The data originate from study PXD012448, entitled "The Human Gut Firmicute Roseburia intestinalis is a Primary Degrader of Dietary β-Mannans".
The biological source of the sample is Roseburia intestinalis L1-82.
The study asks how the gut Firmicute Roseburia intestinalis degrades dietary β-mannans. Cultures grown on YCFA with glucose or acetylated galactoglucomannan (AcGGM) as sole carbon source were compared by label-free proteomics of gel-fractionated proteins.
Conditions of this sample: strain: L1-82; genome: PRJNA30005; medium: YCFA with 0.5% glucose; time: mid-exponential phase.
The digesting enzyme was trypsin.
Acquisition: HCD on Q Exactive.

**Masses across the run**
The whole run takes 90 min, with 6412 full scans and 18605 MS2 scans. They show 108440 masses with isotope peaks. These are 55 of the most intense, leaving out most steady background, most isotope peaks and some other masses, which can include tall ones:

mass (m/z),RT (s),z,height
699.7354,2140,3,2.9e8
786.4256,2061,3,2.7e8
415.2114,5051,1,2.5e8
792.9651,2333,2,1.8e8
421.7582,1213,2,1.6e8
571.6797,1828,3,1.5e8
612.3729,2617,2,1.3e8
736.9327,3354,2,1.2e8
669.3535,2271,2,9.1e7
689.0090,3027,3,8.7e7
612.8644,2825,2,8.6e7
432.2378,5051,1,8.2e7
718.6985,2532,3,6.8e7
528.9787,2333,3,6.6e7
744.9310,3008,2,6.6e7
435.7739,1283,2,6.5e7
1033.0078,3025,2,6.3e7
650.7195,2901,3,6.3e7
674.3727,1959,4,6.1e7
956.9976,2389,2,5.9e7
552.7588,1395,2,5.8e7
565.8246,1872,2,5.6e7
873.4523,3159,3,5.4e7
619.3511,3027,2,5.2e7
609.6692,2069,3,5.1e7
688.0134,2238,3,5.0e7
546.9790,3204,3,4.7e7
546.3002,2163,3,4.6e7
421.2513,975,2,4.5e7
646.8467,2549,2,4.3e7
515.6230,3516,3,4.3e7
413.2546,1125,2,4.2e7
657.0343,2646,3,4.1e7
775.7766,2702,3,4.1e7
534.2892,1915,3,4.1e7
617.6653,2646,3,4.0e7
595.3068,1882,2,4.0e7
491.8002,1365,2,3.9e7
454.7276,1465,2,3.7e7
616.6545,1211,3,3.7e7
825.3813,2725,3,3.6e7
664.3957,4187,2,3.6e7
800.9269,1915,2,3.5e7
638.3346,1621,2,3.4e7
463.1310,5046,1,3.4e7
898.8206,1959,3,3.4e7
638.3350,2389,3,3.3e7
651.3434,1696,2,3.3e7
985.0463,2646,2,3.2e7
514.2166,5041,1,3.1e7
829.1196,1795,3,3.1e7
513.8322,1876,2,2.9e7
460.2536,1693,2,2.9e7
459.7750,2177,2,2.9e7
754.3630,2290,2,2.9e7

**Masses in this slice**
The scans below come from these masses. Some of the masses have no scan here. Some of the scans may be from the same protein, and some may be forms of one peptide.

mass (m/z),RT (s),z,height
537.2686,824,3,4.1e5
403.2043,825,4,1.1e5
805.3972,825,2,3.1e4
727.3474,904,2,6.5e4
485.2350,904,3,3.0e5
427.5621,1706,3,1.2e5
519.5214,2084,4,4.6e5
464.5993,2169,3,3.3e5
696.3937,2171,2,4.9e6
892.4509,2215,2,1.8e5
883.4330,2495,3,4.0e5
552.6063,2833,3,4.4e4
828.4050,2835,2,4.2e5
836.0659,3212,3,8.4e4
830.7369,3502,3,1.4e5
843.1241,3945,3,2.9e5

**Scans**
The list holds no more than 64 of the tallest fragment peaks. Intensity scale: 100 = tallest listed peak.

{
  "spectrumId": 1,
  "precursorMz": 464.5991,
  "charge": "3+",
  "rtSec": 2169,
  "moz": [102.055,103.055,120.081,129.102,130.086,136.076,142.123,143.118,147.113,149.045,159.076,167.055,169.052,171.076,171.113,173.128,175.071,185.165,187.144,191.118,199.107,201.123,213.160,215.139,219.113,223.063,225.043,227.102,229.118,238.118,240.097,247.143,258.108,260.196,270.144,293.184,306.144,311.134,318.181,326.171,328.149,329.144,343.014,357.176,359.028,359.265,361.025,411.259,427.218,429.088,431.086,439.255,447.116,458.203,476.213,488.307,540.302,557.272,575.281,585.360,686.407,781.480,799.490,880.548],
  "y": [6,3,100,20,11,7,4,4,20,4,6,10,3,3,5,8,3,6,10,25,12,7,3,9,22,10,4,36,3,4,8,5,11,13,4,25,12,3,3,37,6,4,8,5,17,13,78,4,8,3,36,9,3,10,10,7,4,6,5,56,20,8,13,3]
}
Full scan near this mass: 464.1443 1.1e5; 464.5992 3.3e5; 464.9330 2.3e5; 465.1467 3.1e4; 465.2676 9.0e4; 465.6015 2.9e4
What it could be:
- FASSTVLTPEVLK - very high
Matched peaks:
mz,ion
102.055,immonium E
120.081,immonium F
129.102,y1-18
130.086,y1-17
147.113,y1
159.076,internal-AS
171.113,internal-TP-28
173.128,internal-TV-28
175.071,internal-SS
185.165,internal-VL-28
187.144,internal-LT-28
191.118,a2
199.107,internal-TP
201.123,internal-TV
213.160,internal-VL
215.139,internal-LT
219.113,b2
227.102,internal-PE
229.118,internal-EV
260.196,y2
293.184,y5(2+)
306.144,b3
326.171,internal-PEV
328.149,internal-TPE
359.265,y3
411.259,internal-VLTP
427.218,internal-TPEV
439.255,internal-PEVL
476.213,b5-18
488.307,y4
575.281,b6-18
585.360,y5
686.407,y6
781.480,y7-18
799.490,y7
880.548,y8-18

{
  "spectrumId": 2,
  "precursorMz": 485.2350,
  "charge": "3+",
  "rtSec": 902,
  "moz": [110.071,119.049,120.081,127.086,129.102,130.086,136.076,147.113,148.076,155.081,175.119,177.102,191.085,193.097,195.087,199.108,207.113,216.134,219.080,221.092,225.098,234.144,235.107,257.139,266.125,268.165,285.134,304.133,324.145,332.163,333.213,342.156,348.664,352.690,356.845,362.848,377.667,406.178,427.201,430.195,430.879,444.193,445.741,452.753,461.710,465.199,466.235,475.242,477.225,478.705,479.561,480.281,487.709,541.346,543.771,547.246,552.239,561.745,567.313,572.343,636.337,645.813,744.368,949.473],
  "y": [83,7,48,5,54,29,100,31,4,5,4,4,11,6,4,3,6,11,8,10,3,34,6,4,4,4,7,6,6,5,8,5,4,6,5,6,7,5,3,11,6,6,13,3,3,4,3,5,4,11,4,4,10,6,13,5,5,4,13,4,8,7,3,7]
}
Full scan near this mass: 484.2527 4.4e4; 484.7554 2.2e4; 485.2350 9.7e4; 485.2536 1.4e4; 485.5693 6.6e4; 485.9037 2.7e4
What it could be:
- YGFHGTSHSFVSK - very high
Matched peaks:
mz,ion
110.071,immonium H
120.081,immonium F
129.102,y1-18
130.086,y1-17
136.076,immonium Y
147.113,y1
193.097,a2
195.087,internal-HG
207.113,internal-SF-28
216.134,y2-18
221.092,b2
225.098,internal-SH
234.144,y2
235.107,internal-SF
257.139,internal-FH-28
285.134,internal-FH
333.213,y3
342.156,internal-GFH
352.690,y6(2+)
362.848,y10(3+)
430.879,y12(3+)
444.193,b8(2+)
466.235,y9-18(2+)
475.242,y9(2+)
478.705,b9-18(2+)
479.561,precursor-17(3+)
480.281,y4
487.709,b9(2+)
543.771,y10(2+)
552.239,b10-18(2+)
567.313,y5
645.813,y12(2+)
949.473,y9

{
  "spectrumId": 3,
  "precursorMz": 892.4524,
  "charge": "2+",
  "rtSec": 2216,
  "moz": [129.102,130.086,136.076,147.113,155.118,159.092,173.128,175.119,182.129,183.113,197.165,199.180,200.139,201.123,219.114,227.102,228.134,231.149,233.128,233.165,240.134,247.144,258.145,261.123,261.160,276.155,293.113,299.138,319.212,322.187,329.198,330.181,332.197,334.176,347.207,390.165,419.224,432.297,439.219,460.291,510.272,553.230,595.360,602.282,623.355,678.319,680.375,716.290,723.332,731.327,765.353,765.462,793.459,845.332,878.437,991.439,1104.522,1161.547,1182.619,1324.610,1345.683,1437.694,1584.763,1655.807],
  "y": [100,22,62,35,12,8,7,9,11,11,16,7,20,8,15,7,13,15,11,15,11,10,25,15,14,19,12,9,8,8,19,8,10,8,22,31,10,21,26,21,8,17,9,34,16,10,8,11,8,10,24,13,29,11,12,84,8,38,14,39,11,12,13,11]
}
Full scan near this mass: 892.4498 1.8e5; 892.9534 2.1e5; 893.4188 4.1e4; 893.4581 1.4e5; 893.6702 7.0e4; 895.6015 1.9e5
What it could be:
- KAFLYGLPYEYYEK - very high
Matched peaks:
mz,ion
129.102,y1-18
130.086,y1-17
136.076,immonium Y
147.113,y1
182.129,b2-18
183.113,b2-17
200.139,b2
219.114,internal-AF
233.128,internal-PY-28
233.165,internal-FL-28
258.145,y2-18
261.123,internal-PY
261.160,internal-FL
276.155,y2
293.113,internal-YE
319.212,a3
329.198,b3-18
330.181,b3-17
332.197,internal-AFL
334.176,internal-LYG
347.207,b3
390.165,internal-PYE
432.297,a4
439.219,y3
460.291,b4
553.230,internal-PYEY
595.360,a5
602.282,y4
623.355,b5
680.375,b6
716.290,internal-PYEYY
731.327,y5
765.462,a7
793.459,b7
845.332,internal-PYEYYE
991.439,y7
1104.522,y8
1161.547,y9
1182.619,b10
1324.610,y10
1345.683,b11
1437.694,y11
1584.763,y12
1655.807,y13

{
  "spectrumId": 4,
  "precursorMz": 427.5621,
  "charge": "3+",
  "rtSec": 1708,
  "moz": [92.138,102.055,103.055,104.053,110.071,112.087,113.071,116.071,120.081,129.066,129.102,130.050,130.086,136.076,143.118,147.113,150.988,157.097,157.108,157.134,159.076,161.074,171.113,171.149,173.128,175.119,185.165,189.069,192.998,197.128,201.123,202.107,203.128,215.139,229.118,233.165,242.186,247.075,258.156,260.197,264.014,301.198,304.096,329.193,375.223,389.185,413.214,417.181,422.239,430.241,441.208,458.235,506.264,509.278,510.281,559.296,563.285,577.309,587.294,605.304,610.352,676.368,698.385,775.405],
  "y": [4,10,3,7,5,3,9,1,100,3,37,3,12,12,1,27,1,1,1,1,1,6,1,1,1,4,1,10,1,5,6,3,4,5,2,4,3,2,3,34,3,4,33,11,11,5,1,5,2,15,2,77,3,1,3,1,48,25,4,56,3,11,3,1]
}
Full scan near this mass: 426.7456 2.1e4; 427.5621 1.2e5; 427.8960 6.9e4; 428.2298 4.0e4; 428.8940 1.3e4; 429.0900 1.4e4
What it could be:
- RTAEFLGMDLK - very high
Matched peaks:
mz,ion
102.055,immonium E
104.053,immonium M
112.087,immonium R-17
120.081,immonium F
129.102,y1-18
130.086,y1-17
143.118,internal-LG-28
147.113,y1
161.074,internal-GM-28
171.113,internal-LG
189.069,internal-GM
201.123,internal-DL-28
229.118,internal-DL
242.186,y2-18
247.075,internal-MD
258.156,b2
260.197,y2
301.198,a3
304.096,internal-GMD
329.193,b3
375.223,y3
417.181,internal-LGMD
430.241,a4
441.208,b4-17
458.235,b4
506.264,y4
563.285,y5
577.309,a5
587.294,b5-18
605.304,b5
676.368,y6
775.405,b7

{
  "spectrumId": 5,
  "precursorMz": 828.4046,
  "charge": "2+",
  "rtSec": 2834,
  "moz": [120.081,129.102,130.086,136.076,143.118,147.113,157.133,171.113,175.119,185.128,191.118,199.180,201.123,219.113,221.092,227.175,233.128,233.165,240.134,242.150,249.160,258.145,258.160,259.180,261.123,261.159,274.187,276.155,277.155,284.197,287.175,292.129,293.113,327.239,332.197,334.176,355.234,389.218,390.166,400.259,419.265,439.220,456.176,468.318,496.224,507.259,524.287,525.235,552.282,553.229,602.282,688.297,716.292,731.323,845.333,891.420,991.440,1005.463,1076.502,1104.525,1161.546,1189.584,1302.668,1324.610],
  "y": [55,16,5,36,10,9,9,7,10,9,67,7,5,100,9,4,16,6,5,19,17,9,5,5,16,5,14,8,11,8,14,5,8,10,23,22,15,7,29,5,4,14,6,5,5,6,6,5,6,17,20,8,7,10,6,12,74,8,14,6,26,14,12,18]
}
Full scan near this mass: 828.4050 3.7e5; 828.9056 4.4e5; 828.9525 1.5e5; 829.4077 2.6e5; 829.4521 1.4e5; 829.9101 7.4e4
Compared with scan 3, the neutral mass is about 128.10 Da lighter. Recurring here: scan 3's y2, y3, y4, y5, y7, y8, y9 and y10. Shifted by that mass: scan 3's b3 to 219.113 (b2 here), b4 to 332.197 (b3 here), b6 to 552.282 (b5 here).
What it could be:
- AFLYGLPYEYYEK - very high
Matched peaks:
mz,ion
120.081,immonium F
129.102,y1-18
130.086,y1-17
136.076,immonium Y
143.118,internal-GL-28
147.113,y1
171.113,internal-GL
191.118,a2
219.113,b2
221.092,internal-YG
233.128,internal-PY-28
233.165,internal-FL-28
249.160,internal-LY-28
258.145,y2-18
261.123,internal-PY
261.159,internal-FL
276.155,y2
277.155,internal-LY
293.113,internal-YE
332.197,b3
334.176,internal-LYG
390.166,internal-PYE
439.220,y3
456.176,internal-YEY
496.224,y7(2+)
524.287,a5
552.282,b5
553.229,internal-PYEY
602.282,y4
716.292,internal-PYEYY
731.323,y5
845.333,internal-PYEYYE
991.440,y7
1104.525,y8
1161.546,y9
1324.610,y10
Likely co-fragmented peptide: AIGIIIANPEFEDVR/2 at m/z 828.95, with y1 175.119, b2 185.128, b3 242.150, y2 274.187, b4 355.234, b5 468.318, y7 891.420, y8 1005.463, y9 1076.502, y10 1189.584, y11 1302.668

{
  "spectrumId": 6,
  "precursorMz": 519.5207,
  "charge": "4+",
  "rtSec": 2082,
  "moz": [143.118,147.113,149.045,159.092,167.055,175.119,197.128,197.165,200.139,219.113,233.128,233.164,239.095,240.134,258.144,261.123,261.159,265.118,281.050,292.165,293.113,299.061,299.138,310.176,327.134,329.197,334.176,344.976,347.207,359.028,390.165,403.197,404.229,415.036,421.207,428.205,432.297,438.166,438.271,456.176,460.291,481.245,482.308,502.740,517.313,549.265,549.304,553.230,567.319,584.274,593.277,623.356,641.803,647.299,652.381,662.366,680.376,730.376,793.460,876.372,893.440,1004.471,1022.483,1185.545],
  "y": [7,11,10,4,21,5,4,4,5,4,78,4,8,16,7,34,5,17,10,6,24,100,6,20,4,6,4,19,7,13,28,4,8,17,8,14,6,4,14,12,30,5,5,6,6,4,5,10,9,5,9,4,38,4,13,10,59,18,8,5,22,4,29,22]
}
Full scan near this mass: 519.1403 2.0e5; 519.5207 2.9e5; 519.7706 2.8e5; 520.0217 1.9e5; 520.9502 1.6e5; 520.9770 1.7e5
Against scan 3, the neutral mass is about 291.16 Da heavier. Recurring here: scan 3's b2, b3, b4, b5, b6, b7 and y1. Moved by the same mass: that scan's y2 to 567.319 (y4 here), y3 to 730.376 (y5 here), y4 to 893.440 (y6 here), y5 to 1022.483 (y7 here).
What it could be:
- KAFLYGLPYEYYEKYK - very high
Matched peaks:
mz,ion
147.113,y1
200.139,b2
292.165,y2-18
310.176,y2
329.197,b3-18
334.176,internal-LYG
347.207,b3
390.165,internal-PYE
403.197,internal-YEK-18
421.207,internal-YEK
428.205,y9(3+)
432.297,a4
438.166,internal-YEY-18
438.271,y3
456.176,internal-YEY
460.291,b4
481.245,internal-FLYG
502.740,y7-18(2+)
549.304,y4-18
553.230,internal-PYEY
567.319,y4
584.274,y8-18(2+)
593.277,y8(2+)
623.356,b5
641.803,y9(2+)
652.381,a6
662.366,b6-18
680.376,b6
730.376,y5
793.460,b7
893.440,y6
1004.471,y7-18
1022.483,y7
1185.545,y8

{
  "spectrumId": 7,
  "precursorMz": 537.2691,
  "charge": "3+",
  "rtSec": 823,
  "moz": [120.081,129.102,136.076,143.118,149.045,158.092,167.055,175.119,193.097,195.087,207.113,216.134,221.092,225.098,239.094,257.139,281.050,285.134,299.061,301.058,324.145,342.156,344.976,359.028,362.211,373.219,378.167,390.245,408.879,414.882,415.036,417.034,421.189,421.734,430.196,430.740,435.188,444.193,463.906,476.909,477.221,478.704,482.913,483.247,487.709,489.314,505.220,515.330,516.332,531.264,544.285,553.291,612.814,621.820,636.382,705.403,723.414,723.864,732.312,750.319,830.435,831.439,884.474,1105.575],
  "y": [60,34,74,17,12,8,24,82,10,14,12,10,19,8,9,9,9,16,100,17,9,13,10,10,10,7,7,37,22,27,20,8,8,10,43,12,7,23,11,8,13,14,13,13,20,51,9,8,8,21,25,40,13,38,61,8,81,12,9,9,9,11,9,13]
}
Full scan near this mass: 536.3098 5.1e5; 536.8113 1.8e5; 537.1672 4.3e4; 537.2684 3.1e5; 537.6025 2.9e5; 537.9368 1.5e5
Against scan 2, this peptide measures about 156.10 Da heavier. Recurring here: that scan's b2, b8(2+) and b9(2+). Shifted by that mass, divided by the ion's charge: scan 2's y2 to 390.245 (y3 here), y3 to 489.314 (y4 here), y4 to 636.382 (y5 here), y5 to 723.414 (y6 here), y6(2+) to 430.740 (y7(2+) here).
What it could be:
- YGFHGTSHSFVSKR - very high
Matched peaks:
mz,ion
120.081,immonium F
136.076,immonium Y
158.092,y1-17
175.119,y1
193.097,a2
195.087,internal-HG
216.134,internal-SK
221.092,b2
225.098,internal-SH
257.139,internal-FH-28
285.134,internal-FH
342.156,internal-GFH
362.211,y6(2+)
373.219,y3-17
390.245,y3
414.882,y11(3+)
421.734,y7-18(2+)
430.740,y7(2+)
435.188,b8-18(2+)
444.193,b8(2+)
463.906,y12(3+)
477.221,a4
478.704,b9-18(2+)
482.913,y13(3+)
483.247,y13(3+)+i
487.709,b9(2+)
489.314,y4
505.220,b4
531.264,precursor-18(3+)
544.285,y10-18(2+)
553.291,y10(2+)
612.814,y11-18(2+)
621.820,y11(2+)
636.382,y5
705.403,y6-18
723.414,y6
723.864,y13(2+)
732.312,b7-18
750.319,b7
1105.575,y10

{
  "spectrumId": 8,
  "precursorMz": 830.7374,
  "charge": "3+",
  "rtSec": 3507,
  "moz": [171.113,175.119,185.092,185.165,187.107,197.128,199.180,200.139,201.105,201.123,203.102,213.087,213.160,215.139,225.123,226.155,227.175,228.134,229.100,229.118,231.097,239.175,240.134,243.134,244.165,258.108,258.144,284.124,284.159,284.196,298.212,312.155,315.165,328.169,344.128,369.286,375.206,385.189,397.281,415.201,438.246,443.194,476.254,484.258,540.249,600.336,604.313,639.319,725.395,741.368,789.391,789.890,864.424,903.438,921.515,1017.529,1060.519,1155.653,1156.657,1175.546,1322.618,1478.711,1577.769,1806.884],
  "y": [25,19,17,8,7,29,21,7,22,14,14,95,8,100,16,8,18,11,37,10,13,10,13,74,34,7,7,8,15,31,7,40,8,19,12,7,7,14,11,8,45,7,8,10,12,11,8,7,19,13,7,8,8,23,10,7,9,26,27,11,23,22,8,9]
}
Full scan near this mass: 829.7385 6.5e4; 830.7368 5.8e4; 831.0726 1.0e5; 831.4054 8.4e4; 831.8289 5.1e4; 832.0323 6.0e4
What it could be:
- ELMPDVPMVGVFDTAFHQTMPK - very high
Matched peaks:
mz,ion
215.139,a2
225.123,b2-18
226.155,y2-18
243.134,b2
244.165,y2
312.155,internal-PDV
328.169,internal-VPM
344.128,internal-MPD
375.206,y3
385.189,internal-PMVG
443.194,internal-MPDV
476.254,y4
484.258,internal-PMVGV
540.249,internal-PDVPM
604.313,y5
639.319,internal-PDVPMV
741.368,y6
789.391,y14(2+)
789.890,y14(2+)+i
903.438,y16(2+)
1060.519,y9
1175.546,y10
1322.618,y11
1478.711,y13
1577.769,y14

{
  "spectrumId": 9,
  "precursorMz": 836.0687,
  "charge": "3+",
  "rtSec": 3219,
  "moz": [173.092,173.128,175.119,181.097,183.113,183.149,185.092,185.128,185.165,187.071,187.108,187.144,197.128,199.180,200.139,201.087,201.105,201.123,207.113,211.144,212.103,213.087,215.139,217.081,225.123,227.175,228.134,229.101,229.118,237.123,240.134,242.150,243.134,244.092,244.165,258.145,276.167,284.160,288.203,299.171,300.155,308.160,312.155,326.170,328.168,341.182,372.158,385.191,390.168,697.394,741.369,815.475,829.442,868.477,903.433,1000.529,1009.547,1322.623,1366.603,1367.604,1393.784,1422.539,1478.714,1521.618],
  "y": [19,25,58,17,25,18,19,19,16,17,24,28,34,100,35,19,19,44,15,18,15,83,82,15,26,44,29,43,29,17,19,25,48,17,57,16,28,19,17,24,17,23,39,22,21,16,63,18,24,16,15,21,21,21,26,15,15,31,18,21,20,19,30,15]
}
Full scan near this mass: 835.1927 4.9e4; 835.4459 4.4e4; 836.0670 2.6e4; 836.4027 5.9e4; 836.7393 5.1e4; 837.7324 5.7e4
Relative to scan 8, this peptide measures about 15.99 Da heavier. Recurring here: that scan's b2, y2, y6, y11, y13 and y16(2+).
What it could be:
- ELM[Oxidation]PDVPMVGVFDTAFHQTMPK - high
Matched peaks:
mz,ion
215.139,a2
225.123,b2-18
243.134,b2
244.165,y2
312.155,internal-PDV
326.170,b3-64
328.168,internal-VPM
372.158,b3-18
385.191,internal-PMVG
390.168,b3
741.369,y6
903.433,y16(2+)
1322.623,y11
1478.714,y13

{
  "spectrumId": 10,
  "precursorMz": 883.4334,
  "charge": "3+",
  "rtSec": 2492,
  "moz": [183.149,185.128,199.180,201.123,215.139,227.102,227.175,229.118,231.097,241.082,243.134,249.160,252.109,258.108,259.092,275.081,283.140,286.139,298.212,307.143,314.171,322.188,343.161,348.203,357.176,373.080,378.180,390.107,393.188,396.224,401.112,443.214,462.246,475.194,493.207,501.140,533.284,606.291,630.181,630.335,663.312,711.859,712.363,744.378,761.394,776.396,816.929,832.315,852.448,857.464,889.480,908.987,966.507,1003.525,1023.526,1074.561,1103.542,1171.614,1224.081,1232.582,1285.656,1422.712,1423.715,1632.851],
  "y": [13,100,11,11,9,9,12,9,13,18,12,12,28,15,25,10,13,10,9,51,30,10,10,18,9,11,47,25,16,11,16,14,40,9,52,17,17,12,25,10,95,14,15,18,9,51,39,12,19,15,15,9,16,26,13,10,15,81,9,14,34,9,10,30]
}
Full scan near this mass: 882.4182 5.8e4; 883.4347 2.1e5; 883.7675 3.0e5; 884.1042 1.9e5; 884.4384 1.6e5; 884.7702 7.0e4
What it could be:
- AIEEC[Carbamidomethyl]NDLAPLHNPANLIGIDAC[Carbamidomethyl]K - very high
Matched peaks:
mz,ion
185.128,b2
199.180,internal-LI-28
201.123,internal-DL-28
215.139,internal-IE-28
227.175,internal-LI
229.118,internal-DL
231.097,internal-EE-28
241.082,internal-EE-18
243.134,internal-IE
252.109,internal-HN
259.092,internal-EE
275.081,internal-C[Carbamidomethyl]N
283.140,internal-NPA
286.139,internal-GID
307.143,y2
314.171,b3
343.161,internal-NDL
348.203,internal-PLH
357.176,internal-GIDA
378.180,y3
390.107,internal-C[Carbamidomethyl]ND
396.224,internal-PANL
443.214,b4
462.246,internal-PLHN
475.194,y4-18
493.207,y4
606.291,y5
630.335,internal-PLHNPA
663.312,y6
711.859,y13(2+)
712.363,y13(2+)+i
776.396,y7
816.929,y15(2+)
832.315,b7
852.448,y16(2+)
889.480,y8
908.987,y17(2+)
966.507,y18(2+)
1003.525,y9
1023.526,y19(2+)
1074.561,y10
1103.542,y20(2+)
1171.614,y11
1232.582,y22(2+)
1285.656,y12
1422.712,y13
1423.715,y13+i
1632.851,y15

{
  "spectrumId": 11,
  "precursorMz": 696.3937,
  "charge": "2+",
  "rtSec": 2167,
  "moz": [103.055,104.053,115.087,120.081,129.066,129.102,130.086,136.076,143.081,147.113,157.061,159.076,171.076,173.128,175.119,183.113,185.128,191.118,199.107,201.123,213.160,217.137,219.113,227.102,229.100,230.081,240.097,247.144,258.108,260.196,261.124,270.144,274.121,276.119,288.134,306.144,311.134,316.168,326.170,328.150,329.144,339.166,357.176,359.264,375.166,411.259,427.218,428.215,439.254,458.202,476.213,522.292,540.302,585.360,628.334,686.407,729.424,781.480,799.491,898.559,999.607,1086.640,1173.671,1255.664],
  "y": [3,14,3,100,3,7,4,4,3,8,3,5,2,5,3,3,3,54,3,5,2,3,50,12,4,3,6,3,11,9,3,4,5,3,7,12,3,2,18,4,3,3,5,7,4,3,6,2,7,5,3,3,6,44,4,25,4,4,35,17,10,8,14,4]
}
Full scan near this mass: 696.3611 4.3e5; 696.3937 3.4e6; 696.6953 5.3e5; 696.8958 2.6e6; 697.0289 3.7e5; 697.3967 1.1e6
The same neutral mass as scan 1, at another charge and at about the same time. Shared peaks include scan 1's b2, b3, y1, y2, y3, y5, y6 and y7.
What it could be:
- FASSTVLTPEVLK - very high
Matched peaks:
mz,ion
120.081,immonium F
129.102,y1-18
130.086,y1-17
147.113,y1
159.076,internal-AS
173.128,internal-TV-28
183.113,internal-TV-18
191.118,a2
199.107,internal-TP
201.123,internal-TV
213.160,internal-VL
219.113,b2
227.102,internal-PE
258.108,internal-SST-18
260.196,y2
276.119,internal-SST
288.134,b3-18
306.144,b3
326.170,internal-PEV
328.150,internal-TPE
359.264,y3
375.166,b4-18
411.259,internal-VLTP
427.218,internal-TPEV
439.254,internal-PEVL
476.213,b5-18
585.360,y5
686.407,y6
781.480,y7-18
799.491,y7
898.559,y8
999.607,y9
1086.640,y10
1173.671,y11

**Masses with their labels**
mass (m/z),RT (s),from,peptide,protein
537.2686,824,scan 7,YGFHGTSHSFVSKR,ackA
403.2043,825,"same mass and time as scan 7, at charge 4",YGFHGTSHSFVSKR,ackA
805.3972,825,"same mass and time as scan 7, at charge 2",YGFHGTSHSFVSKR,ackA
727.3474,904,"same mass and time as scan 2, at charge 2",YGFHGTSHSFVSK,ackA
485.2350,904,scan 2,YGFHGTSHSFVSK,ackA
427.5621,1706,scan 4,RTAEFLGMDLK,ackA
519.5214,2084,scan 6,KAFLYGLPYEYYEKYK,ackA
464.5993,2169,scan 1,FASSTVLTPEVLK,ackA
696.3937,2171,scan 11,FASSTVLTPEVLK,ackA
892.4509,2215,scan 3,KAFLYGLPYEYYEK,ackA
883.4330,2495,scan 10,AIEEC[Carbamidomethyl]NDLAPLHNPANLIGIDAC[Carbamidomethyl]K,ackA
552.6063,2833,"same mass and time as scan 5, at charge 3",AFLYGLPYEYYEK,ackA
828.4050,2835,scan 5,AFLYGLPYEYYEK,ackA
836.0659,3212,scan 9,ELM[Oxidation]PDVPMVGVFDTAFHQTMPK,ackA
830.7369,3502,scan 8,ELMPDVPMVGVFDTAFHQTMPK,ackA
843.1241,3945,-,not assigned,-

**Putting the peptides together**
- Scans 1, 2, 3, 4, 5, 6, 7, 8, 9, 10 and 11: 9 peptides of Acetate kinase (ackA, C7GEX0). These scans cover residues 98-172 and 176-199 of its 396 residues.